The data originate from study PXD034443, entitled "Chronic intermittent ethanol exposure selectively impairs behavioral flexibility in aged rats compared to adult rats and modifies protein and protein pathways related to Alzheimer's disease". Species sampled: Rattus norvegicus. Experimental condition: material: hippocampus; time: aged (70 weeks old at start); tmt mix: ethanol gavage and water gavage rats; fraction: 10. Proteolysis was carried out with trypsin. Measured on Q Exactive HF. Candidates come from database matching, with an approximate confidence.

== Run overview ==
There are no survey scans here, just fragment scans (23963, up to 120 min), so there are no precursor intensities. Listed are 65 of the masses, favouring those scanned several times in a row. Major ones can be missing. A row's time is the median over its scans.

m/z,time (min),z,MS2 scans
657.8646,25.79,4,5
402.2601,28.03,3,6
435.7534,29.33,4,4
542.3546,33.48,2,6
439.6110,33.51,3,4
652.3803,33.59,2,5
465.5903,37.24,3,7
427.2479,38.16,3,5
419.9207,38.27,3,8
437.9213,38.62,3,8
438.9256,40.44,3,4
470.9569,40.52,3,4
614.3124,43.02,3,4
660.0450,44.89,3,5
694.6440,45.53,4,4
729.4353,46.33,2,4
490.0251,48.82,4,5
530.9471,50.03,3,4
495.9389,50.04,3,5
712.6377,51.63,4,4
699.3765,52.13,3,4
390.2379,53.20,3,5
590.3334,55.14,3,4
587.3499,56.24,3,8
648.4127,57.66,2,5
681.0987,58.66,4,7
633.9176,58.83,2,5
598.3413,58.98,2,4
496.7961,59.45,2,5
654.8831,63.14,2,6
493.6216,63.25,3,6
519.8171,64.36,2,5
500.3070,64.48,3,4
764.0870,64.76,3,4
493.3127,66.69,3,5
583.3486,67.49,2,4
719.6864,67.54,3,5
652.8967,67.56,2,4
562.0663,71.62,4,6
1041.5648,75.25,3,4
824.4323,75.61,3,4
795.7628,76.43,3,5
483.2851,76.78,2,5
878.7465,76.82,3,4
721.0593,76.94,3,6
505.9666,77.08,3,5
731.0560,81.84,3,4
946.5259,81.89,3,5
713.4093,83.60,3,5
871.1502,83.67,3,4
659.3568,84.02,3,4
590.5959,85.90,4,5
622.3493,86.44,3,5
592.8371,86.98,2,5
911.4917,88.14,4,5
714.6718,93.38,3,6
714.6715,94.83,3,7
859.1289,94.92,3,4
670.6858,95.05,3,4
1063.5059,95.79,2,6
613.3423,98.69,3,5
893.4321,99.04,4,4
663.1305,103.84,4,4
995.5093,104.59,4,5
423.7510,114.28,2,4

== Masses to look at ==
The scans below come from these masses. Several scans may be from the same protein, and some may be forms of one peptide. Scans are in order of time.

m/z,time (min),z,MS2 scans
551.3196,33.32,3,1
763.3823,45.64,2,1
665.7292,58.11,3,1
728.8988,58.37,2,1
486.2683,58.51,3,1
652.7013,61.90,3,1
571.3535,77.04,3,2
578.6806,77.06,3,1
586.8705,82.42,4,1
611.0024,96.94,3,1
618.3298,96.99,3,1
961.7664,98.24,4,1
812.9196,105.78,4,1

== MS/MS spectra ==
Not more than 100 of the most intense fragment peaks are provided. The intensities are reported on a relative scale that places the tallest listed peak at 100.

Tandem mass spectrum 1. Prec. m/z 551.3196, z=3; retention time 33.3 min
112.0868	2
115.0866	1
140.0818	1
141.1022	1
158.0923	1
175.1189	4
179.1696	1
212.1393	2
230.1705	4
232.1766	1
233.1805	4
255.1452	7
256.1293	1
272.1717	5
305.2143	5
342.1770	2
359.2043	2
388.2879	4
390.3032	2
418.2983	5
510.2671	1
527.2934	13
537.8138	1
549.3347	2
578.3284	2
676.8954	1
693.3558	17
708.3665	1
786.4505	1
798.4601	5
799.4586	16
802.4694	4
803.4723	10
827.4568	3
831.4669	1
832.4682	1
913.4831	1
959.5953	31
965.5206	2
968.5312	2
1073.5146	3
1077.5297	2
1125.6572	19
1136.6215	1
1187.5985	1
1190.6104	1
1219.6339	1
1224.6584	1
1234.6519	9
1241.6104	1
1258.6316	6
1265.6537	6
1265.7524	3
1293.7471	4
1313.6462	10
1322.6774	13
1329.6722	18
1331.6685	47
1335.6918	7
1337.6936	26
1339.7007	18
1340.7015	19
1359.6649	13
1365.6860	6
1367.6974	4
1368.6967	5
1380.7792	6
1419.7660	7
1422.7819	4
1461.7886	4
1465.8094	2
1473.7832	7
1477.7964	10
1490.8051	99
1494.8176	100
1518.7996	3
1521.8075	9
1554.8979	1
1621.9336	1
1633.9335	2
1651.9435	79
What each peak is: 112.0868 R-NH3 immonium; 158.0923 y1-NH3; 175.1189 y1; 255.1452 y2-NH3; 272.1717 y2; 305.2143 cleaved tag; 342.1770 y3-NH3; 359.2043 y3; 390.3032 a1; 418.2983 b1; 510.2671 y5-NH3; 527.2934 y5; 537.8138 y7²⁺; 578.3284 b2; 693.3558 b3; 959.5953 y6; 1125.6572 b4; 1234.6519 y8; 1265.7524 a6; 1293.7471 b6; 1380.7792 b7; 1651.9435 prec
Sequence: (+304.21)-LC(+57.02)DK(+304.21)PASPR (99%)
Source protein: Disks large homolog 2 (Dlg2, Q63622)

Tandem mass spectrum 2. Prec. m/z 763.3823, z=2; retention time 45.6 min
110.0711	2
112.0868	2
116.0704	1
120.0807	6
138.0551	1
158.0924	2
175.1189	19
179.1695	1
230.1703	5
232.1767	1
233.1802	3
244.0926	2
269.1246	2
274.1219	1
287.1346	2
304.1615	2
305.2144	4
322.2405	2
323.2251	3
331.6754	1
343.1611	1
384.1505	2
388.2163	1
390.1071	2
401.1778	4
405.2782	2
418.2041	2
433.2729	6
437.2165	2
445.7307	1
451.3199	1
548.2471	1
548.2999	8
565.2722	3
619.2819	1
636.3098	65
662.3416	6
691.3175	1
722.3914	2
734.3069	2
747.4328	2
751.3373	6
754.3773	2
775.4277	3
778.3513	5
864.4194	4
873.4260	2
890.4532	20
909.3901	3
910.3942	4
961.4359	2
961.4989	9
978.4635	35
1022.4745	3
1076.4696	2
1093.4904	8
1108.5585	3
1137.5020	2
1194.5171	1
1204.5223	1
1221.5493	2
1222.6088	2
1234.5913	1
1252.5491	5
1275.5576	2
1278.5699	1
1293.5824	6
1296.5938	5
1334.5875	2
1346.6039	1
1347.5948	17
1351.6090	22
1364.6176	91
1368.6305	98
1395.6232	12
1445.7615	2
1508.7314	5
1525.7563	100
What each peak is: 112.0868 R-NH3 immonium; 120.0807 F immonium; 158.0924 y1-NH3; 175.1189 y1; 287.1346 y2-NH3; 304.1615 y2; 305.2144 cleaved tag; 343.1611 internal-DNL; 401.1778 y3-NH3; 405.2782 a1; 418.2041 y3; 433.2729 b1; 548.2471 y4-NH3; 548.2999 b2; 565.2722 y4; 619.2819 y5-NH3; 636.3098 y5; 662.3416 b3; 734.3069 y6-NH3; 747.4328 a4; 751.3373 y6; 754.3773 prec-H2O²⁺; 775.4277 b4; 864.4194 y7; 873.4260 b5-NH3; 890.4532 b5; 961.4359 y8-NH3; 961.4989 b6; 978.4635 y8; 1076.4696 y9-NH3; 1093.4904 y9; 1108.5585 b7; 1222.6088 b8; 1525.7563 prec
Sequence: (+304.21)-QDNLDAFNER (99%)
Source protein: Striatin-interacting protein 1 (Strip1, G3V8E2)

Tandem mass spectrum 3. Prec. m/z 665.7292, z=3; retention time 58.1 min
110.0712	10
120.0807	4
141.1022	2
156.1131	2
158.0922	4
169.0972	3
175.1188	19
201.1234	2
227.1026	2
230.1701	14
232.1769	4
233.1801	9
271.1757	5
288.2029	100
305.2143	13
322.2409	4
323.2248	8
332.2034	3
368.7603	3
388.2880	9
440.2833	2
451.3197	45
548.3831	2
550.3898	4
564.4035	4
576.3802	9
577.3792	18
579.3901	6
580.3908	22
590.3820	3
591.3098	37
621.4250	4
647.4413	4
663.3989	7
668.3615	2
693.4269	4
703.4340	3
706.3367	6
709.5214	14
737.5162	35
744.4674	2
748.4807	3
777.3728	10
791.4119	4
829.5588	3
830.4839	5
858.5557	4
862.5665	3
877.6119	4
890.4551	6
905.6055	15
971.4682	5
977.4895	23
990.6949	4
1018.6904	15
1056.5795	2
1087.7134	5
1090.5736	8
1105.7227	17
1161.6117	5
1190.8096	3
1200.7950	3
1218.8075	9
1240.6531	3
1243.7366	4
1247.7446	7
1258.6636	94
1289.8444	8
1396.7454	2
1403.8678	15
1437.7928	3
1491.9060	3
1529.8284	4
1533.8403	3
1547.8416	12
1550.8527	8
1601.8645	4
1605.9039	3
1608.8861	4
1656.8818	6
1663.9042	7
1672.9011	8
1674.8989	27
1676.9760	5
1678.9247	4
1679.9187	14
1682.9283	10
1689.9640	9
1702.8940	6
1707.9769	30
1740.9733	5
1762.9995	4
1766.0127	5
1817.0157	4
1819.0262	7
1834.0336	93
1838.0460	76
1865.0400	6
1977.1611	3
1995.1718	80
What each peak is: 141.1022 internal-PA-CO; 158.0922 y1-NH3; 169.0972 internal-PA; 175.1188 y1; 201.1234 internal-IS; 271.1757 y2-NH3; 288.2029 y2; 305.2143 cleaved tag; 591.3098 y5; 706.3367 y6; 709.5214 a1; 737.5162 b1; 777.3728 y7; 877.6119 a3; 890.4551 y8; 905.6055 b3; 977.4895 y9; 990.6949 a4; 1018.6904 b4; 1087.7134 b5-H2O; 1090.5736 y10; 1105.7227 b5; 1161.6117 y11; 1190.8096 a6; 1200.7950 b6-H2O; 1218.8075 b6; 1240.6531 y12-H2O; 1258.6636 y12; 1289.8444 b7; 1491.9060 b9; 1689.9640 b11-H2O; 1707.9769 b11; 1995.1718 prec
Sequence: (+304.21)-K(+304.21)PAISLADSTDLR (99%)
Source protein: Striatin-interacting protein 1 (Strip1, G3V8E2)

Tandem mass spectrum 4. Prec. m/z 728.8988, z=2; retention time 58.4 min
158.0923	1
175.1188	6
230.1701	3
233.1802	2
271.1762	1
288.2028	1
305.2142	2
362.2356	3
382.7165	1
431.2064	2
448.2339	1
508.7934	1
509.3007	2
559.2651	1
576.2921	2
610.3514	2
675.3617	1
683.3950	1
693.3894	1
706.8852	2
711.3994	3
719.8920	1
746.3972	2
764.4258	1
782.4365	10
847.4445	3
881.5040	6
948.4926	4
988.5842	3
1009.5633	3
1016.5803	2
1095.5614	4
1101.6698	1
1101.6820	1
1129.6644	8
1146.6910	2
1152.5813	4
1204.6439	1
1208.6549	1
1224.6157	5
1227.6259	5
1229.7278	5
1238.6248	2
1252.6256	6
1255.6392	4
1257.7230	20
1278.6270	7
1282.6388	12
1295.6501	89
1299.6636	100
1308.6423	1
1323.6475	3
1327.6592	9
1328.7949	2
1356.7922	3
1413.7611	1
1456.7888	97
What each peak is: 158.0923 y1-NH3; 175.1188 y1; 271.1762 y2-NH3; 288.2028 y2; 305.2142 cleaved tag; 362.2356 b1; 431.2064 y3-NH3; 448.2339 y3; 509.3007 b2; 559.2651 y4-NH3; 576.2921 y4; 610.3514 b3; 675.3617 y5; 693.3894 b4-H2O; 711.3994 b4; 719.8920 prec-H2O²⁺; 746.3972 y6; 764.4258 b5-H2O; 782.4365 b5; 847.4445 y7; 881.5040 b6; 948.4926 y8; 1009.5633 b7; 1095.5614 y9; 1456.7888 prec
Sequence: (+304.21)-GFTTAVQC(+57.02)LR (90%)
Source protein: 1-acylglycerol-3-phosphate O-acyltransferase 3 (Predicted), isoform CRA_b (Agpat3, A6JK33)

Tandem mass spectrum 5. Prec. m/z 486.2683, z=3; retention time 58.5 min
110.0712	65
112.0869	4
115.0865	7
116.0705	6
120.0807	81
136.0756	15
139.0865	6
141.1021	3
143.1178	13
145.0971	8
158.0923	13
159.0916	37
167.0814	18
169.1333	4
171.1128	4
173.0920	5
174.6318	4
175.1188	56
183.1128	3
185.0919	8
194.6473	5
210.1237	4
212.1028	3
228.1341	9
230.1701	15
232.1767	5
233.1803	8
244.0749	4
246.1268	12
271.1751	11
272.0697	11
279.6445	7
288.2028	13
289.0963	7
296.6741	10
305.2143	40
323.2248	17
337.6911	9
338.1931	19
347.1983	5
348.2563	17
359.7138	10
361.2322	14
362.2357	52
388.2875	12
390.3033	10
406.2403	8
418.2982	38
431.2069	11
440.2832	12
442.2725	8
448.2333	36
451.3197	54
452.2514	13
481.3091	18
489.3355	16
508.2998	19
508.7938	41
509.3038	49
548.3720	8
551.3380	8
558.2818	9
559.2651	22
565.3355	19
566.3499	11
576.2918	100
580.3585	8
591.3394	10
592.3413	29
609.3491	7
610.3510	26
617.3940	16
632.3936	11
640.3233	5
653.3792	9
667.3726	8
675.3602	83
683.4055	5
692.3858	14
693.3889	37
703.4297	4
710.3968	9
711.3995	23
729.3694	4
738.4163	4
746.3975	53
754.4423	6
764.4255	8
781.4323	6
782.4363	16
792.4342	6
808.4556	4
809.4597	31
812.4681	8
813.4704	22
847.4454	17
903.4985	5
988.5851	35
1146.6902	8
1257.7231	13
Same neutral mass as scan 4, at another charge and at about the same time. Recurring here: scan 4's b5, y1, y2, y3, y4, y5, y6 and y7.
What each peak is: 112.0869 R-NH3 immonium; 120.0807 F immonium; 143.1178 internal-AV-CO; 145.0971 internal-TA-CO; 158.0923 y1-NH3; 171.1128 internal-AV; 173.0920 internal-TA; 175.1188 y1; 228.1341 internal-VQ; 271.1751 y2-NH3; 288.2028 y2; 289.0963 internal-QC(+57.02); 305.2143 cleaved tag; 362.2357 b1; 431.2069 y3-NH3; 448.2333 y3; 481.3091 a2; 509.3038 b2; 558.2818 y4-H2O; 559.2651 y4-NH3; 576.2918 y4; 592.3413 b3-H2O; 610.3510 b3; 675.3602 y5; 683.4055 a4; 693.3889 b4-H2O; 711.3995 b4; 729.3694 y6-NH3; 746.3975 y6; 754.4423 a5; 764.4255 b5-H2O; 782.4363 b5; 847.4454 y7
Sequence: (+304.21)-GFTTAVQC(+57.02)LR (99%)
Source protein: 1-acylglycerol-3-phosphate O-acyltransferase 3 (Predicted), isoform CRA_b (Agpat3, A6JK33)

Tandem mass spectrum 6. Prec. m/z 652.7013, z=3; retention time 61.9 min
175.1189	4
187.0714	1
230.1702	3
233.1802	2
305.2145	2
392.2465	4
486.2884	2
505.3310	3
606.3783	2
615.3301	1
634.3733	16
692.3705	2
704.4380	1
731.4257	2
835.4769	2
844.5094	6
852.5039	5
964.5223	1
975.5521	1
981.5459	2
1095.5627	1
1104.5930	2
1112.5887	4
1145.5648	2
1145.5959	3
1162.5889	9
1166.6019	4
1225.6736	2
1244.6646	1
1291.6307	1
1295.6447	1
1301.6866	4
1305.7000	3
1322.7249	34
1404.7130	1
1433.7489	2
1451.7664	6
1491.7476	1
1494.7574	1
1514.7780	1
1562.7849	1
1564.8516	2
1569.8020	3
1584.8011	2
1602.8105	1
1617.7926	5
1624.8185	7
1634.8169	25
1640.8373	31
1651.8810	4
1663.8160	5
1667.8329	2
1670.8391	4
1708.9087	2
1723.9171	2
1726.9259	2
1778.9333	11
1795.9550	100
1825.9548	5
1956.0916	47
What each peak is: 175.1189 y1; 305.2145 cleaved tag; 392.2465 b1; 505.3310 b2; 606.3783 a3; 634.3733 b3; 704.4380 y3-NH3; 731.4257 b4; 835.4769 y4-NH3; 844.5094 b5; 852.5039 y4; 964.5223 y5-NH3; 975.5521 b6; 981.5459 y5; 1095.5627 y6-NH3; 1104.5930 b7; 1112.5887 y6; 1225.6736 y7; 1305.7000 y8-NH3; 1322.7249 y8; 1433.7489 y9-H2O; 1451.7664 y9; 1564.8516 y10; 1956.0916 prec
Sequence: (+304.21)-SLEPLMEMNK(+304.21)R (99%)
Source protein: Disks large homolog 2 (Dlg2, Q63622)

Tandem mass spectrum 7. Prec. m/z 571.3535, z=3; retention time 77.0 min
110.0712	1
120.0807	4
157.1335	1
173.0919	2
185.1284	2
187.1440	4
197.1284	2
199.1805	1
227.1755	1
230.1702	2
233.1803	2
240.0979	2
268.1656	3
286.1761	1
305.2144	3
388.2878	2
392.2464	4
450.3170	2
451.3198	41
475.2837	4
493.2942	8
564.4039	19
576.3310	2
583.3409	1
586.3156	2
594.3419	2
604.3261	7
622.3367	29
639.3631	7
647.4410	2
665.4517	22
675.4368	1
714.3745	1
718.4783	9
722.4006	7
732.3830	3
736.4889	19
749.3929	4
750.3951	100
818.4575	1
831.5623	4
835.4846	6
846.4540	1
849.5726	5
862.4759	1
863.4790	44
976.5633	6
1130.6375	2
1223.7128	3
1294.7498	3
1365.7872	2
What each peak is: 157.1335 internal-LA-CO; 173.0919 internal-AT; 185.1284 internal-LA; 199.1805 internal-IL-CO; 227.1755 internal-IL; 268.1656 internal-LAT-H2O; 286.1761 internal-LAT; 305.2144 cleaved tag; 392.2464 b1; 451.3198 y1; 475.2837 b2-H2O; 493.2942 b2; 564.4039 y2; 594.3419 a3; 604.3261 b3-H2O; 622.3367 b3; 647.4410 y3-H2O; 665.4517 y3; 718.4783 y4-H2O; 722.4006 a4; 732.3830 b4-H2O; 736.4889 y4; 750.3951 b4; 831.5623 y5-H2O; 835.4846 a5; 846.4540 b5-NH3; 849.5726 y5; 863.4790 b5; 976.5633 b6; 1130.6375 b8-H2O
Sequence: (+304.21)-STEQILATLK(+304.21) (99%)
Source protein: Pre-mRNA-processing factor 19 (Prpf19, Q9JMJ4)

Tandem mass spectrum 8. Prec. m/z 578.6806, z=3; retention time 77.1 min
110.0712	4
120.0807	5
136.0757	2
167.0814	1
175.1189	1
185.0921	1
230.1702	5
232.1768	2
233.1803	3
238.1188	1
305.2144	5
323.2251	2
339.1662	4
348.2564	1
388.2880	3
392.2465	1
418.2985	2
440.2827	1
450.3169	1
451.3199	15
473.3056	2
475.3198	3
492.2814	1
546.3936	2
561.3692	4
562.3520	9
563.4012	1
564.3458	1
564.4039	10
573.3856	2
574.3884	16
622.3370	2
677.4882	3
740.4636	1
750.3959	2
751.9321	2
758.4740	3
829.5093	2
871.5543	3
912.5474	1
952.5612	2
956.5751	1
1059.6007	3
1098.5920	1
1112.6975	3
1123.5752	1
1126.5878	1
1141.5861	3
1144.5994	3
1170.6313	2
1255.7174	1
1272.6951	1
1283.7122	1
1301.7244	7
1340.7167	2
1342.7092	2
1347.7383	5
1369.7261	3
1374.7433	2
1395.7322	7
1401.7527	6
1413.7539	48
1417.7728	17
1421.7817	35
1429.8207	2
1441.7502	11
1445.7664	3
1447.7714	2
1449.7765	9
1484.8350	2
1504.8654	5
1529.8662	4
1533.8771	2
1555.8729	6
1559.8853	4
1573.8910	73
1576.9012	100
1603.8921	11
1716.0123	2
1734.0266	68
What each peak is: -
Sequence: unassigned

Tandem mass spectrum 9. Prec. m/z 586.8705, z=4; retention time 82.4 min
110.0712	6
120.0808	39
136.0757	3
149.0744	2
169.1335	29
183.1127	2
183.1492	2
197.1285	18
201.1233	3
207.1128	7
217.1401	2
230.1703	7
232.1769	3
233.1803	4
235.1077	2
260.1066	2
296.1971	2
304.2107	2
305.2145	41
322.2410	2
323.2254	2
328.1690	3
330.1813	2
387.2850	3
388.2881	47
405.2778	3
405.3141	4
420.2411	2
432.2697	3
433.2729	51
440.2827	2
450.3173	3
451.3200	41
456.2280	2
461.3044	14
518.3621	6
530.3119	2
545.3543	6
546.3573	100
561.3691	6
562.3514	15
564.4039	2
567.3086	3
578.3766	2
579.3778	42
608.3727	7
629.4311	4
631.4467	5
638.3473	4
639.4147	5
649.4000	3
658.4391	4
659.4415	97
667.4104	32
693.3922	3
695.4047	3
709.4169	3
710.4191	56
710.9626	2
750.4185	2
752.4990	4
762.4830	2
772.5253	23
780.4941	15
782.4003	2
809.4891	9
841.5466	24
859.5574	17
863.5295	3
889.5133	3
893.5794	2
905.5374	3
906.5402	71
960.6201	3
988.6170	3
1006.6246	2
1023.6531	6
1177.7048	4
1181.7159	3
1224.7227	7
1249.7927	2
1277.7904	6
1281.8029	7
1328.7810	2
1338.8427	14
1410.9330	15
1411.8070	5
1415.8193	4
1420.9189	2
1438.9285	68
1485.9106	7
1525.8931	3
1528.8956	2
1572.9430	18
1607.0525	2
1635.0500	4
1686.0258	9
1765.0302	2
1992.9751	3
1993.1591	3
What each peak is: 120.0808 F immonium; 169.1335 internal-PV-CO; 183.1127 internal-LS-H2O; 197.1285 internal-PV; 201.1233 internal-LS; 207.1128 internal-SF-CO; 235.1077 internal-SF; 260.1066 internal-MQ; 305.2145 cleaved tag; 328.1690 internal-PVM; 405.2778 a1; 433.2729 b1; 451.3200 y1; 456.2280 internal-PVMQ; 518.3621 a2; 546.3573 b2; 561.3691 y2-H2O; 562.3514 y2-NH3; 579.3778 y2; 629.4311 internal-K(+304.21)PV; 631.4467 a3; 649.4000 internal-SFK(+304.21)-H2O; 659.4415 b3; 667.4104 internal-SFK(+304.21); 693.3922 y3-NH3; 710.4191 y3; 710.9626 b7-H2O²⁺; 772.5253 b4; 780.4941 internal-LSFK(+304.21); 809.4891 y4; 841.5466 b5-H2O; 859.5574 b5; 889.5133 y5-NH3; 906.5402 y5; 988.6170 b6-H2O; 1006.6246 b6; 1338.8427 y6; 1410.9330 a7; 1420.9189 b7-H2O; 1438.9285 b7; 1485.9106 y7; 1572.9430 y8; 1607.0525 a9; 1635.0500 b9; 1686.0258 y9
Sequence: (+304.21)-QLLLSFK(+304.21)PVMQK(+304.21) (99%)
Source protein: Eukaryotic translation initiation factor 4 gamma 2 (Eif4g2, A0ABZ3NNC4)

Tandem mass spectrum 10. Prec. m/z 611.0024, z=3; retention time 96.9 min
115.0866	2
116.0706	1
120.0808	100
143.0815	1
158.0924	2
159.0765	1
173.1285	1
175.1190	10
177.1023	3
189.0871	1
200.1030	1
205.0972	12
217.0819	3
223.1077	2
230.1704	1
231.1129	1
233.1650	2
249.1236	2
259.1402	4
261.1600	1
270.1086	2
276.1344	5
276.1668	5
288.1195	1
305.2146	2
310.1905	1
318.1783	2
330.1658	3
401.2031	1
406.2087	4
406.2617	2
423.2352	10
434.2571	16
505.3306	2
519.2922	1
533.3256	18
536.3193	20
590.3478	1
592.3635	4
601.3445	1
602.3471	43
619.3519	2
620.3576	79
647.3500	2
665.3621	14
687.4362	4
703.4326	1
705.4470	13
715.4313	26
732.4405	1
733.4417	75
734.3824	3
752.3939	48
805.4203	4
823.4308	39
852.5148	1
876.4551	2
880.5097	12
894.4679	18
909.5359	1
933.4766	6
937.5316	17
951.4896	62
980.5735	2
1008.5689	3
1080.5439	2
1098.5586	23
What each peak is: 115.0866 internal-AA-CO; 120.0808 F immonium; 143.0815 internal-AA; 158.0924 y1-NH3; 159.0765 internal-AS; 175.1190 y1; 177.1023 internal-FG-CO; 189.0871 internal-SE-CO; 200.1030 internal-GAA; 205.0972 internal-FG; 217.0819 internal-SE; 231.1129 internal-FT-H2O; 233.1650 internal-IF-CO; 249.1236 internal-FT; 259.1402 y2-NH3; 261.1600 internal-IF; 270.1086 internal-ASE-H2O; 276.1344 internal-FGA; 276.1668 y2; 288.1195 internal-ASE; 305.2146 cleaved tag; 330.1658 internal-SEL; 401.2031 internal-ASEL; 406.2087 y3-NH3; 406.2617 a1; 423.2352 y3; 434.2571 b1; 505.3306 a2; 519.2922 y4-NH3; 533.3256 b2; 536.3193 y4; 592.3635 a3; 602.3471 b3-H2O; 620.3576 b3; 647.3500 y5-H2O; 665.3621 y5; 705.4470 a4; 715.4313 b4-H2O; 733.4417 b4; 734.3824 y6-H2O; 752.3939 y6; 805.4203 y7-H2O; 823.4308 y7; 852.5148 a5; 876.4551 y8-H2O; 880.5097 b5; 894.4679 y8; 909.5359 a6; 933.4766 y9-H2O; 937.5316 b6; 951.4896 y9; 980.5735 a7; 1008.5689 b7; 1080.5439 y10-H2O; 1098.5586 y10
Sequence: (+304.21)-EVSIFGAASELFTR (99%)
Source protein: Hydroxymethylglutaryl-CoA lyase, mitochondrial (Hmgcl, P97519)

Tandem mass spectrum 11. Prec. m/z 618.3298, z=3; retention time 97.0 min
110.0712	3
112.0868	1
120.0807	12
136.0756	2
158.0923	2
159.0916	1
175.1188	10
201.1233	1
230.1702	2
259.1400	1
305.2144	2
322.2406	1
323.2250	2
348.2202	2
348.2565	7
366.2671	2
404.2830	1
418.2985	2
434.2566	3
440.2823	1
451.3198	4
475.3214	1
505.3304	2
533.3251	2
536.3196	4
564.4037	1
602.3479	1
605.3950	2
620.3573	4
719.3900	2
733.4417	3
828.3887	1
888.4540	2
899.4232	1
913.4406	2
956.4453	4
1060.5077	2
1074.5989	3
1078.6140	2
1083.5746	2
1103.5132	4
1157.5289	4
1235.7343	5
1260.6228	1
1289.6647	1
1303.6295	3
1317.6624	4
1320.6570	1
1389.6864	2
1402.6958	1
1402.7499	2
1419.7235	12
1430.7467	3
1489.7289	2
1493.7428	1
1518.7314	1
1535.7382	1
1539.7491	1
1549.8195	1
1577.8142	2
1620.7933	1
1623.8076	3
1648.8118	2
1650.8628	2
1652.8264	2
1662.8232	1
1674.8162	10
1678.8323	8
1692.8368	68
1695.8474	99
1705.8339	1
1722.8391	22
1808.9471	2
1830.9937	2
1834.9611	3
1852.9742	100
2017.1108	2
Relative to scan 10, this peptide measures about 21.98 Da heavier. The peaks in common include that scan's b1, b2, b3, b4, y1 and y4.
What each peak is: 112.0868 R-NH3 immonium; 120.0807 F immonium; 158.0923 y1-NH3; 175.1188 y1; 259.1400 y2-NH3; 305.2144 cleaved tag; 434.2566 b1; 505.3304 a2; 533.3251 b2; 536.3196 y4; 602.3479 b3-H2O; 620.3573 b3; 733.4417 b4; 828.3887 y7-NH3; 899.4232 y8-NH3; 956.4453 y9-NH3; 1103.5132 y10-NH3; 1289.6647 a10; 1303.6295 y12-NH3; 1317.6624 b10; 1320.6570 y12; 1402.6958 y13-NH3; 1402.7499 a11; 1419.7235 y13; 1430.7467 b11; 1549.8195 a12; 1577.8142 b12; 1852.9742 prec
Sequence: (+304.21)-EVSIFGAASELFTR + a sodium ion in place of a proton (+21.982 Da) (site open) (90%)
Source protein: Hydroxymethylglutaryl-CoA lyase, mitochondrial (Hmgcl, P97519)

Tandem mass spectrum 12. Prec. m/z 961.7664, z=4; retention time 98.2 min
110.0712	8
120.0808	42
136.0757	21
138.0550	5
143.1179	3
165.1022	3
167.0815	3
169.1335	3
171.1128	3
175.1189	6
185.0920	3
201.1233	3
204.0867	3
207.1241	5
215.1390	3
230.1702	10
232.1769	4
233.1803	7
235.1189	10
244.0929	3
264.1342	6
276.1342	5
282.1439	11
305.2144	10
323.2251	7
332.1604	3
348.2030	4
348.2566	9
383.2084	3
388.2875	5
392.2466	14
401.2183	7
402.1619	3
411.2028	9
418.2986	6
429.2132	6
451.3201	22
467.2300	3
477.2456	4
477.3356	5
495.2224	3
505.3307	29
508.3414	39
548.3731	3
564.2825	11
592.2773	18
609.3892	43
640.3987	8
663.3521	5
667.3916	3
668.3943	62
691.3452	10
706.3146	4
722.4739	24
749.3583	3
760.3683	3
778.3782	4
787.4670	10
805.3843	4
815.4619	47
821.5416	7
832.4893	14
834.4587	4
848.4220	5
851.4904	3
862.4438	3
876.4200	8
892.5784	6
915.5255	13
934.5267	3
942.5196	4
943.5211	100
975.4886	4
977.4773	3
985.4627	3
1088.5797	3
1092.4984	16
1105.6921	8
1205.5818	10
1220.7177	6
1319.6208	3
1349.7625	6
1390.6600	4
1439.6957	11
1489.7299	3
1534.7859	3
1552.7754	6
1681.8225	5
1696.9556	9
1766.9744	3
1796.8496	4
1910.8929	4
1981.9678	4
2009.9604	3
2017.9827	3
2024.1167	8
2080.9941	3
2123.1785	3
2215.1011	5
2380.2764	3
What each peak is: 110.0712 H immonium; 120.0808 F immonium; 136.0757 Y immonium; 143.1179 internal-VA-CO; 167.0815 internal-PS-H2O; 171.1128 internal-VA; 185.0920 internal-PS; 207.1241 internal-PH-CO; 215.1390 internal-LT; 235.1189 internal-PH; 244.0929 internal-QD; 264.1342 internal-PPS-H2O; 276.1342 internal-FQ; 282.1439 internal-PPS; 305.2144 cleaved tag; 332.1604 internal-PSF; 348.2030 internal-LPH; 392.2466 b1; 402.1619 internal-SAQD; 429.2132 internal-PPSF; 451.3201 y1; 477.2456 internal-PHIE; 477.3356 a2; 495.2224 internal-PSFY; 505.3307 b2; 508.3414 y2; 592.2773 internal-PPSFY; 609.3892 y3; 640.3987 a3; 668.3943 b3; 691.3452 internal-PPSFYV; 722.4739 y4; 787.4670 a4; 815.4619 b4; 821.5416 y5; 892.5784 y6; 915.5255 a5; 943.5211 b5; 1105.6921 y9; 1220.7177 y10; 1349.7625 y11; 1534.7859 b10; 1552.7754 b26-H2O²⁺; 1696.9556 y14; 2017.9827 b15-NH3
Sequence: (+304.21)-SIYFQPPSFYVSAQDLPHIEN(+0.98)GGVAVLTGK(+304.21) (98%)
Source protein: Apoptosis-inducing factor 1, mitochondrial (Aifm1, Q9JM53)

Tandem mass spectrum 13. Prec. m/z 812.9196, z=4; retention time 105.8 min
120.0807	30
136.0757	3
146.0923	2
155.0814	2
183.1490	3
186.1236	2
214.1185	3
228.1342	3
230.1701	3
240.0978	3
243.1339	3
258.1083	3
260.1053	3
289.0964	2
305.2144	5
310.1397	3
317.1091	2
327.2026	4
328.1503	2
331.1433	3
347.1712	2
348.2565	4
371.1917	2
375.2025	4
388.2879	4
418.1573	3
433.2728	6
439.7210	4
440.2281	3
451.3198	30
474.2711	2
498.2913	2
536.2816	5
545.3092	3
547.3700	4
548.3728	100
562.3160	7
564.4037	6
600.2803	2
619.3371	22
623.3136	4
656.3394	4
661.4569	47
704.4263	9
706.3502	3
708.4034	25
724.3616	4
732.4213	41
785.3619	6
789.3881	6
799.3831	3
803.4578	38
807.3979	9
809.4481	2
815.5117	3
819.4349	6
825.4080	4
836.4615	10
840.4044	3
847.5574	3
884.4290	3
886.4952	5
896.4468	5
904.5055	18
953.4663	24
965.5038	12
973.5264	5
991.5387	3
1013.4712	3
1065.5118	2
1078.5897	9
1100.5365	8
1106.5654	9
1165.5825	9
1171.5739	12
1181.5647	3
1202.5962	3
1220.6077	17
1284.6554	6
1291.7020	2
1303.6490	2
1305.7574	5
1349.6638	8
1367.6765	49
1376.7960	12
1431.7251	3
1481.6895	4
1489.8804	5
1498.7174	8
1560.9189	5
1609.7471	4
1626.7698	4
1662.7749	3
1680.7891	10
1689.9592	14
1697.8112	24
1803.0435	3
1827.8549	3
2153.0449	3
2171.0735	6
What each peak is: 120.0807 F immonium; 186.1236 internal-NV-CO; 214.1185 internal-NV; 228.1342 internal-LN; 240.0978 internal-EQ-H2O; 243.1339 internal-LE; 258.1083 internal-EQ; 260.1053 internal-MQ; 289.0964 internal-QC(+57.02); 305.2144 cleaved tag; 317.1091 internal-SDN; 327.2026 internal-LNV; 331.1433 internal-MQA; 347.1712 internal-QAF; 371.1917 internal-LEQ; 375.2025 internal-FLN; 418.1573 internal-TSDN; 433.2728 b1; 451.3198 y1; 474.2711 internal-FLNV; 548.3728 y2; 562.3160 b2; 619.3371 b3; 704.4263 a4; 708.4034 y3; 732.4213 b4; 803.4578 b5; 819.4349 y4-NH3; 836.4615 y4; 886.4952 b6-H2O; 904.5055 b6; 965.5038 y5; 973.5264 b7-H2O; 991.5387 b7; 1078.5897 y6; 1106.5654 b8; 1202.5962 b9-H2O; 1220.6077 b9; 1291.7020 y8; 1349.6638 b10-H2O; 1367.6765 b10; 1481.6895 b11-NH3; 1498.7174 b11; 1609.7471 b12-NH3; 1626.7698 b12; 1680.7891 b13-NH3; 1697.8112 b13; 1827.8549 b14-NH3; 2171.0735 b17
Sequence: (+304.21)-QEGIATSDNFMQAFLNVLEQC(+57.02)PK(+304.21) (99%)
Source protein: Eukaryotic translation initiation factor 4 gamma 2 (Eif4g2, A0ABZ3NNC4)

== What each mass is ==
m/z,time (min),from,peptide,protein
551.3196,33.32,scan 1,(+304.21)-LC(+57.02)DK(+304.21)PASPR,Dlg2
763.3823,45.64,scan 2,(+304.21)-QDNLDAFNER,Strip1
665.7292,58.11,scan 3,(+304.21)-K(+304.21)PAISLADSTDLR,Strip1
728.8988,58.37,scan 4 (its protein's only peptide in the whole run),(+304.21)-GFTTAVQC(+57.02)LR,Agpat3 (rests on one peptide)
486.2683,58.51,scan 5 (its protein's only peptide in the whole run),(+304.21)-GFTTAVQC(+57.02)LR,Agpat3 (rests on one peptide)
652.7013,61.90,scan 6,(+304.21)-SLEPLMEMNK(+304.21)R,Dlg2
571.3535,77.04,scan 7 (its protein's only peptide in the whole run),(+304.21)-STEQILATLK(+304.21),Prpf19 (rests on one peptide)
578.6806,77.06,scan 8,no label,-
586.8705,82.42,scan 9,(+304.21)-QLLLSFK(+304.21)PVMQK(+304.21),Eif4g2
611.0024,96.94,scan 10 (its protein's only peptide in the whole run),(+304.21)-EVSIFGAASELFTR,Hmgcl (rests on one peptide)
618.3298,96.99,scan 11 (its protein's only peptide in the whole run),(+304.21)-EVSIFGAASELFTR with a sodium ion in place of a proton (+21.982 Da); the site is not settled,Hmgcl (rests on one peptide)
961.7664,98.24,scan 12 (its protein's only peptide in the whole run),(+304.21)-SIYFQPPSFYVSAQDLPHIEN(+0.98)GGVAVLTGK(+304.21),Aifm1 (rests on one peptide)
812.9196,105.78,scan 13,(+304.21)-QEGIATSDNFMQAFLNVLEQC(+57.02)PK(+304.21),Eif4g2

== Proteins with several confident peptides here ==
- Scans 1 and 6: 2 peptides of Disks large homolog 2 (Dlg2, Q63622). These scans cover residues 354-362 and 782-792 of its 852 residues.
- Scans 2 and 3: 2 peptides of Striatin-interacting protein 1 (Strip1, G3V8E2). These scans cover residues 260-272 and 416-425 of its 892 residues.
- Scans 9 and 13: 2 peptides of Eukaryotic translation initiation factor 4 gamma 2 (Eif4g2, A0ABZ3NNC4). These scans cover residues 608-630 and 806-817 of its 906 residues.